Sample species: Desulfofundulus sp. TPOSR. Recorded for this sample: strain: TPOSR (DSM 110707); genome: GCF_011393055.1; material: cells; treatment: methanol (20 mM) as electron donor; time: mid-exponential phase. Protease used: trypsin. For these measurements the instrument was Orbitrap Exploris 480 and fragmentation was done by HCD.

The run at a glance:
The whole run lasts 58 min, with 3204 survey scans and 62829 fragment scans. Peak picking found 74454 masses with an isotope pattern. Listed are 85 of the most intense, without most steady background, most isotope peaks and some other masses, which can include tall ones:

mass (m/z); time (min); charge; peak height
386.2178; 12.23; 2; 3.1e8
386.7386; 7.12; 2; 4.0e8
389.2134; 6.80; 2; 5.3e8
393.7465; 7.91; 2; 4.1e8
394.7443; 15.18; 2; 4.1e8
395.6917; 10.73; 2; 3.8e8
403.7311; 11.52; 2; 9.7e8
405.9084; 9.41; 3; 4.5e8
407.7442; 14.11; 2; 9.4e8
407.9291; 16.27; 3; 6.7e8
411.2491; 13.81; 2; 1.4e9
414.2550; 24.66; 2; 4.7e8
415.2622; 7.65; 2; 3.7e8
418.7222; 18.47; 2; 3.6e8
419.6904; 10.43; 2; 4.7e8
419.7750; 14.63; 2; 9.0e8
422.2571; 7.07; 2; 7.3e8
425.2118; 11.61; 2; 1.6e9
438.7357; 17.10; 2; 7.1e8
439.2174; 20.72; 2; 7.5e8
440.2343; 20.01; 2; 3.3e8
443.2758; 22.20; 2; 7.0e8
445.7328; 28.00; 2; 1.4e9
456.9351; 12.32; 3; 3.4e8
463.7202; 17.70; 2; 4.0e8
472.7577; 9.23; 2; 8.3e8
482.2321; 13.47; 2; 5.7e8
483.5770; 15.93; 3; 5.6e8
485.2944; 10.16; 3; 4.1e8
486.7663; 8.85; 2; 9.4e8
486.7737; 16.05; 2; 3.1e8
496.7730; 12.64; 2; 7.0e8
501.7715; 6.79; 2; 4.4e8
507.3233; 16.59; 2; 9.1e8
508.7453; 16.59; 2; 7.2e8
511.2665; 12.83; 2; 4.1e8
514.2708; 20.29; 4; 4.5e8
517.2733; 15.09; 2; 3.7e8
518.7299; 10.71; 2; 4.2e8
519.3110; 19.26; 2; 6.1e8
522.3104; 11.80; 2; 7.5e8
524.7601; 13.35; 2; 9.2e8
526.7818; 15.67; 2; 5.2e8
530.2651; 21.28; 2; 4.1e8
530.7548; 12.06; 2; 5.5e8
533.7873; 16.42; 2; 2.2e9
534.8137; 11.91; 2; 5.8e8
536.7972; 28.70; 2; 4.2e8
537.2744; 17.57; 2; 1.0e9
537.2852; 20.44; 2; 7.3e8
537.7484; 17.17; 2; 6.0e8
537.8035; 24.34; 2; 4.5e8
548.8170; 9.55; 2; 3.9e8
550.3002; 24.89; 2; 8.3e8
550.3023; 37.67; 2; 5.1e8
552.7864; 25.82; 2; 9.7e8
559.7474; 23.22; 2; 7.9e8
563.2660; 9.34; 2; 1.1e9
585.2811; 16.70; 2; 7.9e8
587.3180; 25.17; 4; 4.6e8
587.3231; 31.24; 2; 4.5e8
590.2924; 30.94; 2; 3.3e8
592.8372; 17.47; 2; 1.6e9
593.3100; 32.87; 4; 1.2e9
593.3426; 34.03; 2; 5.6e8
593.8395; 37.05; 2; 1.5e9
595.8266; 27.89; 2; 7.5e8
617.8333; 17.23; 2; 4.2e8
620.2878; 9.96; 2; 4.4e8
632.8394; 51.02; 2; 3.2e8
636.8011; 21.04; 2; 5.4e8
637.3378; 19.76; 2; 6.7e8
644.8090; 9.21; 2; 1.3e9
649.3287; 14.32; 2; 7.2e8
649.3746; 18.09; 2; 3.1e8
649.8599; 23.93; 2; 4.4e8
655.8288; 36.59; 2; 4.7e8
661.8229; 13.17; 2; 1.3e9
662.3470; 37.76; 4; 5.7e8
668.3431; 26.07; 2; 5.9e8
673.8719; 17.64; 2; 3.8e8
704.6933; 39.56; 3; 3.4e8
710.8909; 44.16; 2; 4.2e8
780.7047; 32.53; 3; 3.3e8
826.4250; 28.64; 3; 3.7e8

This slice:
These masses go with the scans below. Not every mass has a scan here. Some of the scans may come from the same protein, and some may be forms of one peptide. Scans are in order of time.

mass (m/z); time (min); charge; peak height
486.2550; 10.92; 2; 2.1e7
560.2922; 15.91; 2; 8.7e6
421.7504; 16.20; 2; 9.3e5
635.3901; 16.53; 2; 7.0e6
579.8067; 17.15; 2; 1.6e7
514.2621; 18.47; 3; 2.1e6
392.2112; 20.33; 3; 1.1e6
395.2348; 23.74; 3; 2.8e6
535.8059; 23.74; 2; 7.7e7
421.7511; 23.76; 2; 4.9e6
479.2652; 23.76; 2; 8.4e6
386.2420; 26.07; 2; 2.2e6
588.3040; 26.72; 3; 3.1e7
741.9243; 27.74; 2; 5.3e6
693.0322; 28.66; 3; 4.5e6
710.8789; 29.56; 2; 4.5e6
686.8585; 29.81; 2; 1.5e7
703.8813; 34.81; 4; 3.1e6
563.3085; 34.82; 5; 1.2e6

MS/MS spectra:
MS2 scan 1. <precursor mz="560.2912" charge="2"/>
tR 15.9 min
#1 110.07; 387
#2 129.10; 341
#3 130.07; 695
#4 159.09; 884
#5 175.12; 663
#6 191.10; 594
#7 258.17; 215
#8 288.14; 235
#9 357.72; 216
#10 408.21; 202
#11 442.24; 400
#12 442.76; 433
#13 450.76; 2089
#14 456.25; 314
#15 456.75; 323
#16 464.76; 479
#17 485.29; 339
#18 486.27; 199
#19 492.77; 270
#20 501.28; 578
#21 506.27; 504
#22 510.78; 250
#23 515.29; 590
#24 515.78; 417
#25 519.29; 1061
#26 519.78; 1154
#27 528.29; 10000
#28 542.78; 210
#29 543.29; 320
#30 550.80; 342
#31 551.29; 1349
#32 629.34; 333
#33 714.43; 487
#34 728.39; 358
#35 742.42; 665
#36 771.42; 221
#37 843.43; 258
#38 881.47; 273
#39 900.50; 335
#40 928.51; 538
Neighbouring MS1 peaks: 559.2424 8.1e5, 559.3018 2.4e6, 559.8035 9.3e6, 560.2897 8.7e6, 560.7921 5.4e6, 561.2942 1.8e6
Proposed sequence: not identified

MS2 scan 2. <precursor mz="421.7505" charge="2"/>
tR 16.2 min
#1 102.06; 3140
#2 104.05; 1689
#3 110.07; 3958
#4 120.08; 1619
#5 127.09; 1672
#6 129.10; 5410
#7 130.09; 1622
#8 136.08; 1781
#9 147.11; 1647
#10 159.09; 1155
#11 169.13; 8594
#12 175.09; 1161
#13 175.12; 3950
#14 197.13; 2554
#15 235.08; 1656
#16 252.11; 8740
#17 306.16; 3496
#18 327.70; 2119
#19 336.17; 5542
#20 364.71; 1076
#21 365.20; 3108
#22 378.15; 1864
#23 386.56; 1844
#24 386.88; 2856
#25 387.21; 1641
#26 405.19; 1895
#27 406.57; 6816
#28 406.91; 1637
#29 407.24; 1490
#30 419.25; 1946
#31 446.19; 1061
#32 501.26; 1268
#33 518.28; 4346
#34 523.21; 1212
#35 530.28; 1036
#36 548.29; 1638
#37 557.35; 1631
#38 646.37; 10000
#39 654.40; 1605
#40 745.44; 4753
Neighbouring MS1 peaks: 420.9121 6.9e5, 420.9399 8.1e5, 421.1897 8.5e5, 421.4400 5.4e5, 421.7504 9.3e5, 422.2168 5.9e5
Proposed sequence: PVKGQWK
Posterior probability: 95%
Other contenders: nothing close
Annotation:
#1 102.06; 3140 unknown
#2 104.05; 1689 unknown
#3 110.07; 3958 unknown
#4 120.08; 1619 unknown
#5 127.09; 1672 unknown
#6 129.10; 5410 y1-H2O+
#7 130.09; 1622 y1-NH3+
#8 136.08; 1781 unknown
#9 147.11; 1647 y1+
#10 159.09; 1155 imm(W)
#11 169.13; 8594 a2+
#12 175.09; 1161 unknown
#13 175.12; 3950 unknown
#14 197.13; 2554 b2+
#15 235.08; 1656 unknown
#16 252.11; 8740 unknown
#17 306.16; 3496 unknown
#18 327.70; 2119 unknown
#19 336.17; 5542 unknown
#20 364.71; 1076 y6-NH3++
#21 365.20; 3108 unknown
#22 378.15; 1864 unknown
#23 386.56; 1844 unknown
#24 386.88; 2856 unknown
#25 387.21; 1641 unknown
#26 405.19; 1895 unknown
#27 406.57; 6816 unknown
#28 406.91; 1637 unknown
#29 407.24; 1490 unknown
#30 419.25; 1946 unknown
#31 446.19; 1061 unknown
#32 501.26; 1268 unknown
#33 518.28; 4346 y4+
#34 523.21; 1212 unknown
#35 530.28; 1036 unknown
#36 548.29; 1638 unknown
#37 557.35; 1631 unknown
#38 646.37; 10000 y5+
#39 654.40; 1605 unknown
#40 745.44; 4753 y6+

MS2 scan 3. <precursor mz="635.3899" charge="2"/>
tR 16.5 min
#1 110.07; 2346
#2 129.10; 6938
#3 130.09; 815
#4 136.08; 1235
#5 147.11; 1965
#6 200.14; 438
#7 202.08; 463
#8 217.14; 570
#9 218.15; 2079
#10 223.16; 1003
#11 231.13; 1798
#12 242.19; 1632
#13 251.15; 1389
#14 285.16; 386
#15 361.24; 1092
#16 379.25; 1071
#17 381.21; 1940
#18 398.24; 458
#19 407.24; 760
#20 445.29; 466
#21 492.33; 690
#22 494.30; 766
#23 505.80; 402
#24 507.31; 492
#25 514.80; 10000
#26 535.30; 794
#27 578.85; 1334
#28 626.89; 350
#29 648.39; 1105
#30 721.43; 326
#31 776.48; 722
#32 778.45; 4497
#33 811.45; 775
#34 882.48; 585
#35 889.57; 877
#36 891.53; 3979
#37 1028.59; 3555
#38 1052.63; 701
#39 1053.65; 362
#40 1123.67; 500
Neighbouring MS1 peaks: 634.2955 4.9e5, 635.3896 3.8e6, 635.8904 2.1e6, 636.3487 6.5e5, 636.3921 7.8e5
Proposed sequence: LKHLGNILYAK
Posterior probability: 99%
Other contenders: nothing close
Annotation:
#1 110.07; 2346 imm(H)
#2 129.10; 6938 y1-H2O+
#3 130.09; 815 y1-NH3+
#4 136.08; 1235 imm(Y)
#5 147.11; 1965 y1+
#6 200.14; 438 y2-H2O+
#7 202.08; 463 unknown
#8 217.14; 570 unknown
#9 218.15; 2079 y2+
#10 223.16; 1003 int. HL-CO
#11 231.13; 1798 unknown
#12 242.19; 1632 b2+
#13 251.15; 1389 int. HL
#14 285.16; 386 int. LGN
#15 361.24; 1092 b3-H2O+
#16 379.25; 1071 b3+
#17 381.21; 1940 y3+
#18 398.24; 458 int. LGNI
#19 407.24; 760 unknown
#20 445.29; 466 b8++
#21 492.33; 690 b4+
#22 494.30; 766 y4+
#23 505.80; 402 unknown
#24 507.31; 492 unknown
#25 514.80; 10000 y9++
#26 535.30; 794 unknown
#27 578.85; 1334 y10++
#28 626.89; 350 unknown
#29 648.39; 1105 unknown
#30 721.43; 326 y6+
#31 776.48; 722 b7+
#32 778.45; 4497 y7+
#33 811.45; 775 unknown
#34 882.48; 585 unknown
#35 889.57; 877 b8+
#36 891.53; 3979 y8+
#37 1028.59; 3555 y9+
#38 1052.63; 701 b9+
#39 1053.65; 362 unknown
#40 1123.67; 500 b10+

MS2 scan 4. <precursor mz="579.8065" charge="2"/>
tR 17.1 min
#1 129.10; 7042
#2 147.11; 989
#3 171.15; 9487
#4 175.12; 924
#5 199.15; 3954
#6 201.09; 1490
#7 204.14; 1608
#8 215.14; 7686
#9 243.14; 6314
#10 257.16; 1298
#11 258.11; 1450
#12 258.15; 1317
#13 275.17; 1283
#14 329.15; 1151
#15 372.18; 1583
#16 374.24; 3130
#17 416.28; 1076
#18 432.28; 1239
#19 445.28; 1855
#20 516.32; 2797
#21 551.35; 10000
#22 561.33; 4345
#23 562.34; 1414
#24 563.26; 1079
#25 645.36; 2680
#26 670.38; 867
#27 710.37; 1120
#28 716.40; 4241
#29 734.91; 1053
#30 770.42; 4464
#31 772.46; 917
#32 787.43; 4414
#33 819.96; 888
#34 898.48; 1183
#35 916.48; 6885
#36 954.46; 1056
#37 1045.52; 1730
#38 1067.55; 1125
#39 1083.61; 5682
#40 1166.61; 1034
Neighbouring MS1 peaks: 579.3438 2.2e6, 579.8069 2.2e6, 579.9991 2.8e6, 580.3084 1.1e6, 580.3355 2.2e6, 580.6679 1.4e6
Proposed sequence: LEEAAEAAGLGK
Posterior probability: 99%
Other contenders: nothing close
Annotation:
#1 129.10; 7042 y1-H2O+
#2 147.11; 989 y1+
#3 171.15; 9487 unknown
#4 175.12; 924 unknown
#5 199.15; 3954 unknown
#6 201.09; 1490 int. EA
#7 204.14; 1608 y2+
#8 215.14; 7686 a2+
#9 243.14; 6314 b2+
#10 257.16; 1298 unknown
#11 258.11; 1450 unknown
#12 258.15; 1317 unknown
#13 275.17; 1283 unknown
#14 329.15; 1151 int. EAAG
#15 372.18; 1583 b3+
#16 374.24; 3130 y4+
#17 416.28; 1076 unknown
#18 432.28; 1239 unknown
#19 445.28; 1855 y5+
#20 516.32; 2797 y6+
#21 551.35; 10000 unknown
#22 561.33; 4345 unknown
#23 562.34; 1414 unknown
#24 563.26; 1079 unknown
#25 645.36; 2680 y7+
#26 670.38; 867 unknown
#27 710.37; 1120 unknown
#28 716.40; 4241 y8+
#29 734.91; 1053 unknown
#30 770.42; 4464 unknown
#31 772.46; 917 unknown
#32 787.43; 4414 y9+
#33 819.96; 888 unknown
#34 898.48; 1183 y10-H2O+
#35 916.48; 6885 y10+
#36 954.46; 1056 unknown
#37 1045.52; 1730 y11+
#38 1067.55; 1125 unknown
#39 1083.61; 5682 unknown
#40 1166.61; 1034 unknown

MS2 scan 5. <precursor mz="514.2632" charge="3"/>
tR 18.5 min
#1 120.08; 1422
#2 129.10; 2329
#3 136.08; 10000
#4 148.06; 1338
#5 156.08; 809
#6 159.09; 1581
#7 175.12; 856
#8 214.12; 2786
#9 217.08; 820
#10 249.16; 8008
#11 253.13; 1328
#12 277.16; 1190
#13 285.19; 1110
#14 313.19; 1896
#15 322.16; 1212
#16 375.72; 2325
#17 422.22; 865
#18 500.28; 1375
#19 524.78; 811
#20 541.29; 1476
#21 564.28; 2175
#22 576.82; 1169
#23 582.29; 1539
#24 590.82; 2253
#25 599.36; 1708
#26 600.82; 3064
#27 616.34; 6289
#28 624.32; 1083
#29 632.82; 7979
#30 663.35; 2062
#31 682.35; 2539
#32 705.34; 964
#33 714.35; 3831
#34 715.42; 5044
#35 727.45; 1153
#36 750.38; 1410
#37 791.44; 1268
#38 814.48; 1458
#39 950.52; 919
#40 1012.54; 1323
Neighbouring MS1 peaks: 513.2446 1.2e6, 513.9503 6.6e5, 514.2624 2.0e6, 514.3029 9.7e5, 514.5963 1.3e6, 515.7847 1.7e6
Proposed sequence: IYTDEQKVLEM(ox)R
Posterior probability: 99%
Other contenders: nothing close
Annotation:
#1 120.08; 1422 unknown
#2 129.10; 2329 unknown
#3 136.08; 10000 imm(Y)
#4 148.06; 1338 unknown
#5 156.08; 809 unknown
#6 159.09; 1581 unknown
#7 175.12; 856 y1+
#8 214.12; 2786 unknown
#9 217.08; 820 int. TD
#10 249.16; 8008 a2+
#11 253.13; 1328 unknown
#12 277.16; 1190 b2+
#13 285.19; 1110 unknown
#14 313.19; 1896 unknown
#15 322.16; 1212 y2+
#16 375.72; 2325 unknown
#17 422.22; 865 unknown
#18 500.28; 1375 y4-CH4SO+
#19 524.78; 811 y8++
#20 541.29; 1476 unknown
#21 564.28; 2175 y4+
#22 576.82; 1169 unknown
#23 582.29; 1539 y9++
#24 590.82; 2253 unknown
#25 599.36; 1708 y5-CH4SO+
#26 600.82; 3064 y10-CH4SO++
#27 616.34; 6289 unknown
#28 624.32; 1083 unknown
#29 632.82; 7979 y10++
#30 663.35; 2062 y5+
#31 682.35; 2539 y11-CH4SO++
#32 705.34; 964 y11-H2O++
#33 714.35; 3831 y11++
#34 715.42; 5044 unknown
#35 727.45; 1153 y6-CH4SO+
#36 750.38; 1410 unknown
#37 791.44; 1268 y6+
#38 814.48; 1458 unknown
#39 950.52; 919 unknown
#40 1012.54; 1323 unknown

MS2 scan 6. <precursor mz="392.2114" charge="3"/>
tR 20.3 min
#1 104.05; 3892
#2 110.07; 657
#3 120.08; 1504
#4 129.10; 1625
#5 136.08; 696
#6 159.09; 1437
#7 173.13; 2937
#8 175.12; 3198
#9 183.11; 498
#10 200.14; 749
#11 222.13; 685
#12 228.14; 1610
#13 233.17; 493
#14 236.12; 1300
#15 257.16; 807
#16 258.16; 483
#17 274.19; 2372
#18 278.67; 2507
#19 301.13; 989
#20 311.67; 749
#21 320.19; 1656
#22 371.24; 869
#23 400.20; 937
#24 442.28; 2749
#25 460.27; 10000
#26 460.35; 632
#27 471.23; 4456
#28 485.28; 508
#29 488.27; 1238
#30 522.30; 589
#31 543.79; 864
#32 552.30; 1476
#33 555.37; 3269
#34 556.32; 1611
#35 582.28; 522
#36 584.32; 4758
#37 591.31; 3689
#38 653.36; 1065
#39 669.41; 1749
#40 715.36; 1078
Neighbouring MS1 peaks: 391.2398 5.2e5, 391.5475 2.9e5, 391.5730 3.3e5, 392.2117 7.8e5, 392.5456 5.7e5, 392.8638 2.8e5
Proposed sequence: AQRDIMWVR
Posterior probability: 99%
Other contenders: nothing close
Annotation:
#1 104.05; 3892 imm(M)
#2 110.07; 657 unknown
#3 120.08; 1504 unknown
#4 129.10; 1625 unknown
#5 136.08; 696 unknown
#6 159.09; 1437 imm(W)
#7 173.13; 2937 unknown
#8 175.12; 3198 y1+
#9 183.11; 498 unknown
#10 200.14; 749 unknown
#11 222.13; 685 y3-NH3++
#12 228.14; 1610 unknown
#13 233.17; 493 unknown
#14 236.12; 1300 b4++
#15 257.16; 807 y2-NH3+
#16 258.16; 483 unknown
#17 274.19; 2372 y2+
#18 278.67; 2507 unknown
#19 301.13; 989 unknown
#20 311.67; 749 unknown
#21 320.19; 1656 unknown
#22 371.24; 869 unknown
#23 400.20; 937 int. QRD
#24 442.28; 2749 unknown
#25 460.27; 10000 y3+
#26 460.35; 632 unknown
#27 471.23; 4456 b4+
#28 485.28; 508 unknown
#29 488.27; 1238 y7++
#30 522.30; 589 unknown
#31 543.79; 864 y8-NH3++
#32 552.30; 1476 y8++
#33 555.37; 3269 unknown
#34 556.32; 1611 a5+
#35 582.28; 522 unknown
#36 584.32; 4758 b5+
#37 591.31; 3689 y4+
#38 653.36; 1065 unknown
#39 669.41; 1749 unknown
#40 715.36; 1078 b6+

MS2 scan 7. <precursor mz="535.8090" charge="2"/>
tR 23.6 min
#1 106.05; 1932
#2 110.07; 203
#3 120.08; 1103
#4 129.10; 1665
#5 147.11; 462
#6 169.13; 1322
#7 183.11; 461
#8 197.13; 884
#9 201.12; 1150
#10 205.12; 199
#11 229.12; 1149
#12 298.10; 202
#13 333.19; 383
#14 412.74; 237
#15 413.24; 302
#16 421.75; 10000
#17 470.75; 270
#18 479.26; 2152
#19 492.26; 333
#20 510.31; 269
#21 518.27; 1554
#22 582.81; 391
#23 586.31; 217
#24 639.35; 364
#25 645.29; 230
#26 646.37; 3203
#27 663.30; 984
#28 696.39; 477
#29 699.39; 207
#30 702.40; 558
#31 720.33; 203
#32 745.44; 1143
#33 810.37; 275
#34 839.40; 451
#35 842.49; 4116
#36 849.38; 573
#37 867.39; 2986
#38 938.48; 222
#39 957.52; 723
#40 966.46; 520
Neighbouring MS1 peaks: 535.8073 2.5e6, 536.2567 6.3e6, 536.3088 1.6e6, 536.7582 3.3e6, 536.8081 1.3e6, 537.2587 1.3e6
Relative to scan 2, the neutral mass is about 228.12 Da heavier. The peaks in common include scan 2's y1+, y4+, y5+ and y6+.
Proposed sequence: IDPVKGQWK
Posterior probability: 99%
Other contenders: nothing close
Annotation:
#1 106.05; 1932 unknown
#2 110.07; 203 unknown
#3 120.08; 1103 unknown
#4 129.10; 1665 y1-H2O+
#5 147.11; 462 y1+
#6 169.13; 1322 int. PV-CO
#7 183.11; 461 unknown
#8 197.13; 884 int. PV
#9 201.12; 1150 a2+
#10 205.12; 199 unknown
#11 229.12; 1149 b2+
#12 298.10; 202 unknown
#13 333.19; 383 y2+
#14 412.74; 237 unknown
#15 413.24; 302 unknown
#16 421.75; 10000 y7++
#17 470.75; 270 y8-NH3++
#18 479.26; 2152 y8++
#19 492.26; 333 unknown
#20 510.31; 269 int. PVKGQ
#21 518.27; 1554 y4+
#22 582.81; 391 unknown
#23 586.31; 217 unknown
#24 639.35; 364 unknown
#25 645.29; 230 unknown
#26 646.37; 3203 y5+
#27 663.30; 984 unknown
#28 696.39; 477 int. PVKGQW
#29 699.39; 207 unknown
#30 702.40; 558 unknown
#31 720.33; 203 unknown
#32 745.44; 1143 y6+
#33 810.37; 275 unknown
#34 839.40; 451 unknown
#35 842.49; 4116 y7+
#36 849.38; 573 unknown
#37 867.39; 2986 unknown
#38 938.48; 222 unknown
#39 957.52; 723 y8+
#40 966.46; 520 unknown

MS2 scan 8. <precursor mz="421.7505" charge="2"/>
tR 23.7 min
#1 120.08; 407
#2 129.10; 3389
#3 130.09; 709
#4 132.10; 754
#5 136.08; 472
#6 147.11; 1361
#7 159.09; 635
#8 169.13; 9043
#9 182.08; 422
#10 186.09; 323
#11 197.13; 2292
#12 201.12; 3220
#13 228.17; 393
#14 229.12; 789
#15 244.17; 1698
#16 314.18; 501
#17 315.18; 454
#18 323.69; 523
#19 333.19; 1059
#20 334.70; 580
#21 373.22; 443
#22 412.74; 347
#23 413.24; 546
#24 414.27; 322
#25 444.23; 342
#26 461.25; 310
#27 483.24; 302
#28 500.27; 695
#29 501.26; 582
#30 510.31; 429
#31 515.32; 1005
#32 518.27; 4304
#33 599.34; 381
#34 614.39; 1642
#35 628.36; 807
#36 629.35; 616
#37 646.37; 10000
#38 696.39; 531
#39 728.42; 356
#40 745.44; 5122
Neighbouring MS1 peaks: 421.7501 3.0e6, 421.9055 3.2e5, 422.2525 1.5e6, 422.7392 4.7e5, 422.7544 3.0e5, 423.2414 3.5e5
The same precursor as scan 2, but 7 min later. Recurring here: that scan's b2+, y1+, y4+, y5+ and y6+.
Proposed sequence: PVKGQWK
Posterior probability: 99%
Other contenders: nothing close
Annotation:
#1 120.08; 407 unknown
#2 129.10; 3389 y1-H2O+
#3 130.09; 709 y1-NH3+
#4 132.10; 754 unknown
#5 136.08; 472 unknown
#6 147.11; 1361 y1+
#7 159.09; 635 imm(W)
#8 169.13; 9043 a2+
#9 182.08; 422 unknown
#10 186.09; 323 int. GQ
#11 197.13; 2292 b2+
#12 201.12; 3220 unknown
#13 228.17; 393 int. VK
#14 229.12; 789 unknown
#15 244.17; 1698 unknown
#16 314.18; 501 int. KGQ
#17 315.18; 454 unknown
#18 323.69; 523 y5++
#19 333.19; 1059 y2+
#20 334.70; 580 unknown
#21 373.22; 443 y6++
#22 412.74; 347 precursor-H2O++
#23 413.24; 546 unknown
#24 414.27; 322 unknown
#25 444.23; 342 unknown
#26 461.25; 310 y3+
#27 483.24; 302 unknown
#28 500.27; 695 y4-H2O+
#29 501.26; 582 unknown
#30 510.31; 429 b5+
#31 515.32; 1005 unknown
#32 518.27; 4304 y4+
#33 599.34; 381 unknown
#34 614.39; 1642 unknown
#35 628.36; 807 unknown
#36 629.35; 616 unknown
#37 646.37; 10000 y5+
#38 696.39; 531 b6+
#39 728.42; 356 unknown
#40 745.44; 5122 y6+

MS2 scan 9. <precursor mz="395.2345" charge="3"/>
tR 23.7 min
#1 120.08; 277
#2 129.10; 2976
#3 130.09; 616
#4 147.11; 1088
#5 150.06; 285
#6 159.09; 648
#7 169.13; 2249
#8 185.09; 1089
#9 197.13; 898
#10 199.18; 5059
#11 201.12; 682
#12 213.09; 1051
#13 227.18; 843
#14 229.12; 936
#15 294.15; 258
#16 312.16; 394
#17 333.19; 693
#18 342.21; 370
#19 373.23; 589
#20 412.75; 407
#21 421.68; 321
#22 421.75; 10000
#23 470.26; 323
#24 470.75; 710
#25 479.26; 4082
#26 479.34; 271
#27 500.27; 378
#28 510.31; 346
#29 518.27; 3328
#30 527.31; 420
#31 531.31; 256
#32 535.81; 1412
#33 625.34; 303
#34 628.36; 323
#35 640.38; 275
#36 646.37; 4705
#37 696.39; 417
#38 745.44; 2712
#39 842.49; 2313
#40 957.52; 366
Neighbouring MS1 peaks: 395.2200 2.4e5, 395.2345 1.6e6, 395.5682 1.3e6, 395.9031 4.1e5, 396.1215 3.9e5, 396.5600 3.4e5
Compared with scan 7, the neutral mass is about 113.08 Da heavier. The two peak together, so the shorter may have broken off the longer in the ion source. The peaks in common include scan 7's y2+, y4+, y5+, y6+, y7+, y7++, y8+ and y8++. Shifted by that mass: scan 7's b2+ to 342.21 (b3+ here).
Proposed sequence: LIDPVKGQWK
Posterior probability: 99%
Other contenders: nothing close
Annotation:
#1 120.08; 277 unknown
#2 129.10; 2976 y1-H2O+
#3 130.09; 616 y1-NH3+
#4 147.11; 1088 y1+
#5 150.06; 285 unknown
#6 159.09; 648 imm(W)
#7 169.13; 2249 int. PV-CO
#8 185.09; 1089 int. DP-CO
#9 197.13; 898 int. PV
#10 199.18; 5059 a2+
#11 201.12; 682 int. ID-CO
#12 213.09; 1051 int. DP
#13 227.18; 843 b2+
#14 229.12; 936 int. ID
#15 294.15; 258 unknown
#16 312.16; 394 int. DPV
#17 333.19; 693 y2+
#18 342.21; 370 b3+
#19 373.23; 589 y6++
#20 412.75; 407 unknown
#21 421.68; 321 unknown
#22 421.75; 10000 y7++
#23 470.26; 323 y8-H2O++
#24 470.75; 710 y8-NH3++
#25 479.26; 4082 y8++
#26 479.34; 271 unknown
#27 500.27; 378 y4-H2O+
#28 510.31; 346 int. PVKGQ
#29 518.27; 3328 y4+
#30 527.31; 420 unknown
#31 531.31; 256 unknown
#32 535.81; 1412 y9++
#33 625.34; 303 unknown
#34 628.36; 323 unknown
#35 640.38; 275 unknown
#36 646.37; 4705 y5+
#37 696.39; 417 int. PVKGQW
#38 745.44; 2712 y6+
#39 842.49; 2313 y7+
#40 957.52; 366 y8+

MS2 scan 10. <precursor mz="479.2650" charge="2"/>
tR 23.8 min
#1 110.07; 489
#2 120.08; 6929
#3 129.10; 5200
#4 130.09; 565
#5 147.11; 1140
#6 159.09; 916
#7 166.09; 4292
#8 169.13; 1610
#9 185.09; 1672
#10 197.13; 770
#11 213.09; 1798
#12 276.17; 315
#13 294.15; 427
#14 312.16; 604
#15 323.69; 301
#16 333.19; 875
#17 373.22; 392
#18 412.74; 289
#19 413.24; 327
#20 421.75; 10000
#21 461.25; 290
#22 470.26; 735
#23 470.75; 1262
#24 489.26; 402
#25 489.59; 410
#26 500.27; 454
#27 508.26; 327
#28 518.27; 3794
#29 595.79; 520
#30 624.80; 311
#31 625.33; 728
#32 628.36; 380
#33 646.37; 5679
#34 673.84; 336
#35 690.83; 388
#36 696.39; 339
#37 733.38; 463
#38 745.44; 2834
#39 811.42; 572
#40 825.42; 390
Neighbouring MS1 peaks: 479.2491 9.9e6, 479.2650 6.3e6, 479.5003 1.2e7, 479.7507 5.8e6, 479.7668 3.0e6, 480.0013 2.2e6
Compared with scan 7, the neutral mass is about 113.09 Da lighter. The two peak together, so the shorter may have broken off the longer in the ion source. Shared peaks include that scan's y1+, y2+, y4+, y5+, y6+ and y7++.
Proposed sequence: DPVKGQWK
Posterior probability: 99%
Other contenders: nothing close
Annotation:
#1 110.07; 489 unknown
#2 120.08; 6929 unknown
#3 129.10; 5200 y1-H2O+
#4 130.09; 565 y1-NH3+
#5 147.11; 1140 y1+
#6 159.09; 916 imm(W)
#7 166.09; 4292 unknown
#8 169.13; 1610 int. PV-CO
#9 185.09; 1672 a2+
#10 197.13; 770 int. PV
#11 213.09; 1798 b2+
#12 276.17; 315 unknown
#13 294.15; 427 b3-H2O+
#14 312.16; 604 b3+
#15 323.69; 301 y5++
#16 333.19; 875 y2+
#17 373.22; 392 y6++
#18 412.74; 289 unknown
#19 413.24; 327 unknown
#20 421.75; 10000 y7++
#21 461.25; 290 y3+
#22 470.26; 735 precursor-H2O++
#23 470.75; 1262 precursor-NH3++
#24 489.26; 402 unknown
#25 489.59; 410 unknown
#26 500.27; 454 y4-H2O+
#27 508.26; 327 unknown
#28 518.27; 3794 y4+
#29 595.79; 520 unknown
#30 624.80; 311 unknown
#31 625.33; 728 b6+
#32 628.36; 380 unknown
#33 646.37; 5679 y5+
#34 673.84; 336 unknown
#35 690.83; 388 unknown
#36 696.39; 339 int. PVKGQW
#37 733.38; 463 unknown
#38 745.44; 2834 y6+
#39 811.42; 572 b7+
#40 825.42; 390 unknown

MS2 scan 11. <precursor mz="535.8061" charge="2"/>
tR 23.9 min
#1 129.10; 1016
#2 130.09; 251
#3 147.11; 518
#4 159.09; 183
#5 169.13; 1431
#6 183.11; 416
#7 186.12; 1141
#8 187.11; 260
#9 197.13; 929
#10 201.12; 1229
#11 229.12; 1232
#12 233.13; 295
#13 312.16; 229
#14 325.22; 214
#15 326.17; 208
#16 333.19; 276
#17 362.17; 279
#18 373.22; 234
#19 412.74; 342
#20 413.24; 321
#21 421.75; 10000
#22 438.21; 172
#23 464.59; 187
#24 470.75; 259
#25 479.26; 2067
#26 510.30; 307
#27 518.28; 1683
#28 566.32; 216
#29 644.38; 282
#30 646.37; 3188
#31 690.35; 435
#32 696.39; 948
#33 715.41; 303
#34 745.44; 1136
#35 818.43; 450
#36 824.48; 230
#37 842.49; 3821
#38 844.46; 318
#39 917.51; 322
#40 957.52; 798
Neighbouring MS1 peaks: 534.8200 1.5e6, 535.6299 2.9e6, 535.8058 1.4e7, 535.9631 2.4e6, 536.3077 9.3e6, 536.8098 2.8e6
The same precursor as scan 7 and at about the same time. Recurring here: scan 7's y2+, y4+, y5+, y6+, y7+, y7++, y8+ and y8++.
Proposed sequence: IDPVKGQWK
Posterior probability: 99%
Other contenders: nothing close
Annotation:
#1 129.10; 1016 y1-H2O+
#2 130.09; 251 y1-NH3+
#3 147.11; 518 y1+
#4 159.09; 183 imm(W)
#5 169.13; 1431 int. PV-CO
#6 183.11; 416 unknown
#7 186.12; 1141 int. KG
#8 187.11; 260 unknown
#9 197.13; 929 int. PV
#10 201.12; 1229 a2+
#11 229.12; 1232 b2+
#12 233.13; 295 unknown
#13 312.16; 229 int. DPV
#14 325.22; 214 int. PVK
#15 326.17; 208 b3+
#16 333.19; 276 y2+
#17 362.17; 279 unknown
#18 373.22; 234 y6++
#19 412.74; 342 unknown
#20 413.24; 321 y7-NH3++
#21 421.75; 10000 y7++
#22 438.21; 172 unknown
#23 464.59; 187 unknown
#24 470.75; 259 y8-NH3++
#25 479.26; 2067 y8++
#26 510.30; 307 int. PVKGQ
#27 518.28; 1683 y4+
#28 566.32; 216 unknown
#29 644.38; 282 unknown
#30 646.37; 3188 y5+
#31 690.35; 435 unknown
#32 696.39; 948 int. PVKGQW
#33 715.41; 303 unknown
#34 745.44; 1136 y6+
#35 818.43; 450 unknown
#36 824.48; 230 unknown
#37 842.49; 3821 y7+
#38 844.46; 318 unknown
#39 917.51; 322 unknown
#40 957.52; 798 y8+

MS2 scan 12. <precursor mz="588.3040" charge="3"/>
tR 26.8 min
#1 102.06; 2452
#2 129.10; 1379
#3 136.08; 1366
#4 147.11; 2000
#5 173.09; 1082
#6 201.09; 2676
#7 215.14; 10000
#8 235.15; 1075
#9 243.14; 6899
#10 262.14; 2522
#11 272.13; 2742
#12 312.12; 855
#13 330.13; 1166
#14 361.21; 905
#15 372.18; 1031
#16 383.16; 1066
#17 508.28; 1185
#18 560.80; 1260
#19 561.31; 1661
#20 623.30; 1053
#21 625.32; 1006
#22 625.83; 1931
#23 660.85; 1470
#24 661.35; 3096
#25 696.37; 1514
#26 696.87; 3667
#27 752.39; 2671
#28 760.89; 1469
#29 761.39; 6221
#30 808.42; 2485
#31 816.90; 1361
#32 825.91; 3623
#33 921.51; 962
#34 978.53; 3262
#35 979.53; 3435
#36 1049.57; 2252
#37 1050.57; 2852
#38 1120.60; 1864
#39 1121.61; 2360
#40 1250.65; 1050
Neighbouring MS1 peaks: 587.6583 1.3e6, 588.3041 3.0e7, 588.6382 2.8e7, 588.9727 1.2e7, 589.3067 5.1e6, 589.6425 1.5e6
Compared with scan 4, this peptide measures about 604.29 Da heavier. Recurring here: scan 4's b2+, b3+ and y1+. Shifted by that mass: scan 4's y2+ to 808.42 (y7+ here), y4+ to 978.53 (y9+ here), y5+ to 1049.57 (y10+ here), y6+ to 1120.60 (y11+ here).
Proposed sequence: LEEAAEAAGLGKDFVDK
Posterior probability: 99%
Other contenders: nothing close
Annotation:
#1 102.06; 2452 imm(E)
#2 129.10; 1379 y1-H2O+
#3 136.08; 1366 unknown
#4 147.11; 2000 y1+
#5 173.09; 1082 int. EA-CO
#6 201.09; 2676 int. EA
#7 215.14; 10000 a2+
#8 235.15; 1075 unknown
#9 243.14; 6899 b2+
#10 262.14; 2522 y2+
#11 272.13; 2742 int. EAA
#12 312.12; 855 int. EEA-H2O
#13 330.13; 1166 int. EEA
#14 361.21; 905 y3+
#15 372.18; 1031 b3+
#16 383.16; 1066 unknown
#17 508.28; 1185 y4+
#18 560.80; 1260 y11++
#19 561.31; 1661 unknown
#20 623.30; 1053 y5+
#21 625.32; 1006 y12++
#22 625.83; 1931 unknown
#23 660.85; 1470 y13++
#24 661.35; 3096 unknown
#25 696.37; 1514 y14++
#26 696.87; 3667 unknown
#27 752.39; 2671 unknown
#28 760.89; 1469 y15++
#29 761.39; 6221 unknown
#30 808.42; 2485 y7+
#31 816.90; 1361 y16-NH3++
#32 825.91; 3623 unknown
#33 921.51; 962 y8+
#34 978.53; 3262 y9+
#35 979.53; 3435 y9+ 13C
#36 1049.57; 2252 y10+
#37 1050.57; 2852 y10+ 13C
#38 1120.60; 1864 y11+
#39 1121.61; 2360 y11+ 13C
#40 1250.65; 1050 unknown

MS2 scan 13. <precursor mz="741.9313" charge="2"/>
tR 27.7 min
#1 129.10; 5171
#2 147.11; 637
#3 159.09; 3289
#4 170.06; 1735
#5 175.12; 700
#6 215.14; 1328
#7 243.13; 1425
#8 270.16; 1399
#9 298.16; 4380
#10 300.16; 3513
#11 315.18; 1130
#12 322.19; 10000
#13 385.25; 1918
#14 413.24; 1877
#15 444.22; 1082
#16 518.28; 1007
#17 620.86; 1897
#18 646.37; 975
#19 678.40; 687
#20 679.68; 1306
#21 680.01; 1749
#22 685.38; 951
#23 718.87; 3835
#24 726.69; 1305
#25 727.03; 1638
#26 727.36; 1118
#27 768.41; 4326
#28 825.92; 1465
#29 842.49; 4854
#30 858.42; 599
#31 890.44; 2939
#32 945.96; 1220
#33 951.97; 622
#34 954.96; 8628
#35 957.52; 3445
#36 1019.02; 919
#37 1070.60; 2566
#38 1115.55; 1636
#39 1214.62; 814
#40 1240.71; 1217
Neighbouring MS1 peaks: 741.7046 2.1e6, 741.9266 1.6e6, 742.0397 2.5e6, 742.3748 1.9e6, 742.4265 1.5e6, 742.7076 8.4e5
Against scan 9, this peptide measures about 299.17 Da heavier. Shared peaks include scan 9's y1+, y4+, y5+, y7+ and y8+. Shifted by that mass, divided by the ion's charge: scan 9's y9++ to 685.38 (y12++ here).
Proposed sequence: LEGLIDPVKGQWK
Posterior probability: 90%
Other contenders: nothing close
Annotation:
#1 129.10; 5171 y1-H2O+
#2 147.11; 637 y1+
#3 159.09; 3289 imm(W)
#4 170.06; 1735 unknown
#5 175.12; 700 unknown
#6 215.14; 1328 a2+
#7 243.13; 1425 b2+
#8 270.16; 1399 unknown
#9 298.16; 4380 unknown
#10 300.16; 3513 b3+
#11 315.18; 1130 y2-H2O+
#12 322.19; 10000 unknown
#13 385.25; 1918 a4+
#14 413.24; 1877 b4+
#15 444.22; 1082 y3-NH3+
#16 518.28; 1007 y4+
#17 620.86; 1897 y11++
#18 646.37; 975 y5+
#19 678.40; 687 unknown
#20 679.68; 1306 unknown
#21 680.01; 1749 unknown
#22 685.38; 951 y12++
#23 718.87; 3835 unknown
#24 726.69; 1305 unknown
#25 727.03; 1638 unknown
#26 727.36; 1118 unknown
#27 768.41; 4326 unknown
#28 825.92; 1465 unknown
#29 842.49; 4854 y7+
#30 858.42; 599 unknown
#31 890.44; 2939 unknown
#32 945.96; 1220 unknown
#33 951.97; 622 unknown
#34 954.96; 8628 unknown
#35 957.52; 3445 y8+
#36 1019.02; 919 unknown
#37 1070.60; 2566 y9+
#38 1115.55; 1636 unknown
#39 1214.62; 814 unknown
#40 1240.71; 1217 y11+

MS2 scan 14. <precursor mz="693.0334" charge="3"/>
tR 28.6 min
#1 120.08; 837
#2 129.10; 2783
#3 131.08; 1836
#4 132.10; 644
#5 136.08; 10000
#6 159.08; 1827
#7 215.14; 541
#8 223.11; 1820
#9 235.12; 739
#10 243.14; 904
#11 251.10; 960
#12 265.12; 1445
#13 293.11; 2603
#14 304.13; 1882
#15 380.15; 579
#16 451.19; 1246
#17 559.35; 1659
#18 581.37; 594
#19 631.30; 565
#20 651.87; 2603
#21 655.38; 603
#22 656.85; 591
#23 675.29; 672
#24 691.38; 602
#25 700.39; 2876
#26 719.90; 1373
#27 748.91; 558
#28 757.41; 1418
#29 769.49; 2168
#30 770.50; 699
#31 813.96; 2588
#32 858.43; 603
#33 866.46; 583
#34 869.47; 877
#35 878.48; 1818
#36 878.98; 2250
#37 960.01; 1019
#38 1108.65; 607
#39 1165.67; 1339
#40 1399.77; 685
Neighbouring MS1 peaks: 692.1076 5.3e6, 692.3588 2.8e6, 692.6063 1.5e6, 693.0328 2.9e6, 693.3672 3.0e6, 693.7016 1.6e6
Proposed sequence: ASYEINPHGPNQPIKLEGL
Posterior probability: 99%
Other contenders: nothing close
Annotation:
#1 120.08; 837 unknown
#2 129.10; 2783 unknown
#3 131.08; 1836 a2+
#4 132.10; 644 y1+
#5 136.08; 10000 imm(Y)
#6 159.08; 1827 b2+
#7 215.14; 541 int. EI-CO
#8 223.11; 1820 int. SY-CO
#9 235.12; 739 int. PH
#10 243.14; 904 int. EI
#11 251.10; 960 int. SY
#12 265.12; 1445 int. YE-CO
#13 293.11; 2603 int. YE
#14 304.13; 1882 b3-H2O+
#15 380.15; 579 int. SYE
#16 451.19; 1246 b4+
#17 559.35; 1659 y5+
#18 581.37; 594 int. PIKLE
#19 631.30; 565 int. PHGPNQ
#20 651.87; 2603 y12++
#21 655.38; 603 unknown
#22 656.85; 591 unknown
#23 675.29; 672 unknown
#24 691.38; 602 y13-H2O++
#25 700.39; 2876 y13++
#26 719.90; 1373 unknown
#27 748.91; 558 unknown
#28 757.41; 1418 y14++
#29 769.49; 2168 y7+
#30 770.50; 699 unknown
#31 813.96; 2588 y15++
#32 858.43; 603 unknown
#33 866.46; 583 unknown
#34 869.47; 877 y16-H2O++
#35 878.48; 1818 y16++
#36 878.98; 2250 y16++ 13C
#37 960.01; 1019 y17++
#38 1108.65; 607 y10+
#39 1165.67; 1339 y11+
#40 1399.77; 685 y13+

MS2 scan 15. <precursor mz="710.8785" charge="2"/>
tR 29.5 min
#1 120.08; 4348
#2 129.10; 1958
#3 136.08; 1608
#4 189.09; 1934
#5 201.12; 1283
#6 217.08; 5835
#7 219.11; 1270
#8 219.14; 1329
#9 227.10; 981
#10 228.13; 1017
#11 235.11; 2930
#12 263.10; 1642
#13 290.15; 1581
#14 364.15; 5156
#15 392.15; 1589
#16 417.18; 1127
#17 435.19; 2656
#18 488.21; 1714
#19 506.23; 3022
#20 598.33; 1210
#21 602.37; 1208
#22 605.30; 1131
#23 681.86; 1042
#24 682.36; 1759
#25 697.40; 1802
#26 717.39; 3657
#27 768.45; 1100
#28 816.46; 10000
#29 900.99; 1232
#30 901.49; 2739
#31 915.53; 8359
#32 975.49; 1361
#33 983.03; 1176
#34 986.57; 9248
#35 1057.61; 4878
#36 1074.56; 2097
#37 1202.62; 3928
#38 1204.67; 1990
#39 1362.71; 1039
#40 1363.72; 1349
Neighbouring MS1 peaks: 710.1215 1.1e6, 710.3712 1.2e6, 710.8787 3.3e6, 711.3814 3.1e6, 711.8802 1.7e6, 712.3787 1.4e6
Proposed sequence: SEFAAVVDRVQVT
Posterior probability: 99%
Other contenders: nothing close
Annotation:
#1 120.08; 4348 imm(F)
#2 129.10; 1958 unknown
#3 136.08; 1608 unknown
#4 189.09; 1934 a2+
#5 201.12; 1283 y2-H2O+
#6 217.08; 5835 b2+
#7 219.11; 1270 int. FA
#8 219.14; 1329 y2+
#9 227.10; 981 unknown
#10 228.13; 1017 int. VQ
#11 235.11; 2930 unknown
#12 263.10; 1642 unknown
#13 290.15; 1581 int. FAA
#14 364.15; 5156 b3+
#15 392.15; 1589 unknown
#16 417.18; 1127 b4-H2O+
#17 435.19; 2656 b4+
#18 488.21; 1714 b5-H2O+
#19 506.23; 3022 b5+
#20 598.33; 1210 unknown
#21 602.37; 1208 y5+
#22 605.30; 1131 b6+
#23 681.86; 1042 unknown
#24 682.36; 1759 unknown
#25 697.40; 1802 unknown
#26 717.39; 3657 y6+
#27 768.45; 1100 unknown
#28 816.46; 10000 y7+
#29 900.99; 1232 unknown
#30 901.49; 2739 unknown
#31 915.53; 8359 y8+
#32 975.49; 1361 b9+
#33 983.03; 1176 unknown
#34 986.57; 9248 y9+
#35 1057.61; 4878 y10+
#36 1074.56; 2097 b10+
#37 1202.62; 3928 b11+
#38 1204.67; 1990 y11+
#39 1362.71; 1039 unknown
#40 1363.72; 1349 unknown

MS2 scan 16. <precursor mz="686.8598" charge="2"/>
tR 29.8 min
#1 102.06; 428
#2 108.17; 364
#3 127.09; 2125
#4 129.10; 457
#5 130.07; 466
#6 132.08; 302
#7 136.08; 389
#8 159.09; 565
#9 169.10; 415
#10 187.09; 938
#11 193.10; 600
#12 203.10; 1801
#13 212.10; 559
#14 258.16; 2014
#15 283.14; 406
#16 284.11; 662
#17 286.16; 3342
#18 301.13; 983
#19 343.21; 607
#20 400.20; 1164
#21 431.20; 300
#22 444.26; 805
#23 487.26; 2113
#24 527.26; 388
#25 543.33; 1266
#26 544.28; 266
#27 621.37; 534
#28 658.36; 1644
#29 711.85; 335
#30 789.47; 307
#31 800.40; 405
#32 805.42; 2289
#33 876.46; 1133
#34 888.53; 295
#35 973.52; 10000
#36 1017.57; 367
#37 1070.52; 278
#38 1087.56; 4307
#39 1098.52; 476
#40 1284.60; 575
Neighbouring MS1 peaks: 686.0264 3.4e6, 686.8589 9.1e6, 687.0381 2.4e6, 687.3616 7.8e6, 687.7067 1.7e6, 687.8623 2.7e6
Proposed sequence: VWNPAFDVTPAR
Posterior probability: 99%
Other contenders: nothing close
Annotation:
#1 102.06; 428 unknown
#2 108.17; 364 unknown
#3 127.09; 2125 unknown
#4 129.10; 457 unknown
#5 130.07; 466 unknown
#6 132.08; 302 unknown
#7 136.08; 389 unknown
#8 159.09; 565 imm(W)
#9 169.10; 415 int. PA
#10 187.09; 938 unknown
#11 193.10; 600 unknown
#12 203.10; 1801 unknown
#13 212.10; 559 int. NP
#14 258.16; 2014 a2+
#15 283.14; 406 int. NPA
#16 284.11; 662 unknown
#17 286.16; 3342 b2+
#18 301.13; 983 int. WN
#19 343.21; 607 y3+
#20 400.20; 1164 b3+
#21 431.20; 300 int. PAFD
#22 444.26; 805 y4+
#23 487.26; 2113 y9++
#24 527.26; 388 unknown
#25 543.33; 1266 y5+
#26 544.28; 266 y10++
#27 621.37; 534 unknown
#28 658.36; 1644 y6+
#29 711.85; 335 unknown
#30 789.47; 307 unknown
#31 800.40; 405 unknown
#32 805.42; 2289 y7+
#33 876.46; 1133 y8+
#34 888.53; 295 unknown
#35 973.52; 10000 y9+
#36 1017.57; 367 unknown
#37 1070.52; 278 y10-NH3+
#38 1087.56; 4307 y10+
#39 1098.52; 476 unknown
#40 1284.60; 575 unknown

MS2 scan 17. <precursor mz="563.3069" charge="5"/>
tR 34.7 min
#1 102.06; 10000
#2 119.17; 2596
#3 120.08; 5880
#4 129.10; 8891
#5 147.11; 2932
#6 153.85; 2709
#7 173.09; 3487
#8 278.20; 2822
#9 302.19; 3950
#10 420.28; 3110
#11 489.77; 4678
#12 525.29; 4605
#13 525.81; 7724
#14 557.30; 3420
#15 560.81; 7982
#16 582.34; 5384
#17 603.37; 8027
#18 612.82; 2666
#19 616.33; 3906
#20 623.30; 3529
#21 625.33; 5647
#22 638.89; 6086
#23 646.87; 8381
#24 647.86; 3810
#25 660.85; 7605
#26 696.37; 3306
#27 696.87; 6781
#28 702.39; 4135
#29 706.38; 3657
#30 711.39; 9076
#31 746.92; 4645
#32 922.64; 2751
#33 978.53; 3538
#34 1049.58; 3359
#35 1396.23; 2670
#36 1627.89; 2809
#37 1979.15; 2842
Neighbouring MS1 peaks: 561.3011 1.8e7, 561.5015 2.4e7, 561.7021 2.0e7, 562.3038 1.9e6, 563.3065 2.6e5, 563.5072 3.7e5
Relative to scan 12, the neutral mass is about 1049.61 Da heavier. The peaks in common include scan 12's y1+, y5+, y9+, y10+, y11++, y12++, y13++ and y14++.
Proposed sequence: ALKDQLRPQLEEAAEAAGLGKDFVDK
Posterior probability: 90%
Other contenders: nothing close
Annotation:
#1 102.06; 10000 imm(E)
#2 119.17; 2596 unknown
#3 120.08; 5880 imm(F)
#4 129.10; 8891 y1-H2O+
#5 147.11; 2932 y1+
#6 153.85; 2709 unknown
#7 173.09; 3487 unknown
#8 278.20; 2822 unknown
#9 302.19; 3950 unknown
#10 420.28; 3110 unknown
#11 489.77; 4678 y9++
#12 525.29; 4605 y10++
#13 525.81; 7724 b9++
#14 557.30; 3420 unknown
#15 560.81; 7982 y11++
#16 582.34; 5384 b10++
#17 603.37; 8027 unknown
#18 612.82; 2666 unknown
#19 616.33; 3906 y12-H2O++
#20 623.30; 3529 y5+
#21 625.33; 5647 y12++
#22 638.89; 6086 unknown
#23 646.87; 8381 b11++
#24 647.86; 3810 unknown
#25 660.85; 7605 y13++
#26 696.37; 3306 y14++
#27 696.87; 6781 unknown
#28 702.39; 4135 b12-H2O++
#29 706.38; 3657 unknown
#30 711.39; 9076 b12++
#31 746.92; 4645 b13++
#32 922.64; 2751 unknown
#33 978.53; 3538 y9+
#34 1049.58; 3359 y10+
#35 1396.23; 2670 unknown
#36 1627.89; 2809 unknown
#37 1979.15; 2842 unknown

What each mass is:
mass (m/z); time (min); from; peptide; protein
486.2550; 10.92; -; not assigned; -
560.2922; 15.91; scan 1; not assigned; -
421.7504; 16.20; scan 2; PVKGQWK; CO-methylating acetyl-CoA synthase (A0A1M6DN89)
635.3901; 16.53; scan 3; LKHLGNILYAK; CO-methylating acetyl-CoA synthase (A0A1M6DN89)
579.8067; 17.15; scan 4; LEEAAEAAGLGK; CO-methylating acetyl-CoA synthase (A0A1M6DN89)
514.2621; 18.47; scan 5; IYTDEQKVLEM(ox)R; CO-methylating acetyl-CoA synthase (A0A1M6DN89)
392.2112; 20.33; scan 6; AQRDIMWVR; CO-methylating acetyl-CoA synthase (A0A1M6DN89)
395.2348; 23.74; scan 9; LIDPVKGQWK; CO-methylating acetyl-CoA synthase (A0A1M6DN89)
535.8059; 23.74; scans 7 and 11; IDPVKGQWK; CO-methylating acetyl-CoA synthase (A0A1M6DN89)
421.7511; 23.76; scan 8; PVKGQWK; CO-methylating acetyl-CoA synthase (A0A1M6DN89)
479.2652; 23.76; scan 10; DPVKGQWK; CO-methylating acetyl-CoA synthase (A0A1M6DN89)
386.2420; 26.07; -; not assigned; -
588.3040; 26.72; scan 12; LEEAAEAAGLGKDFVDK; CO-methylating acetyl-CoA synthase (A0A1M6DN89)
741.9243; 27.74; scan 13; LEGLIDPVKGQWK; CO-methylating acetyl-CoA synthase (A0A1M6DN89)
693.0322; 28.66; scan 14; ASYEINPHGPNQPIKLEGL; CO-methylating acetyl-CoA synthase (A0A1M6DN89)
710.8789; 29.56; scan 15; SEFAAVVDRVQVT; CO-methylating acetyl-CoA synthase (A0A1M6DN89)
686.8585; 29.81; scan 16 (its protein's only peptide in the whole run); VWNPAFDVTPAR; mtnA (rests on one peptide)
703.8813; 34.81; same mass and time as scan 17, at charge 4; ALKDQLRPQLEEAAEAAGLGKDFVDK; CO-methylating acetyl-CoA synthase (A0A1M6DN89)
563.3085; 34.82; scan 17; ALKDQLRPQLEEAAEAAGLGKDFVDK; CO-methylating acetyl-CoA synthase (A0A1M6DN89)

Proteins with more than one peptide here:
- Scans 2, 3, 4, 5, 6, 7, 8, 9, 10, 11, 12, 13, 14, 15 and 17: 13 peptides of CO-methylating acetyl-CoA synthase (SAMN02745219_00980, A0A1M6DN89, Desulfofundulus thermosubterraneus). These scans cover residues 424-432, 444-454, 457-481, 541-568 and 676-701 of its 732 residues.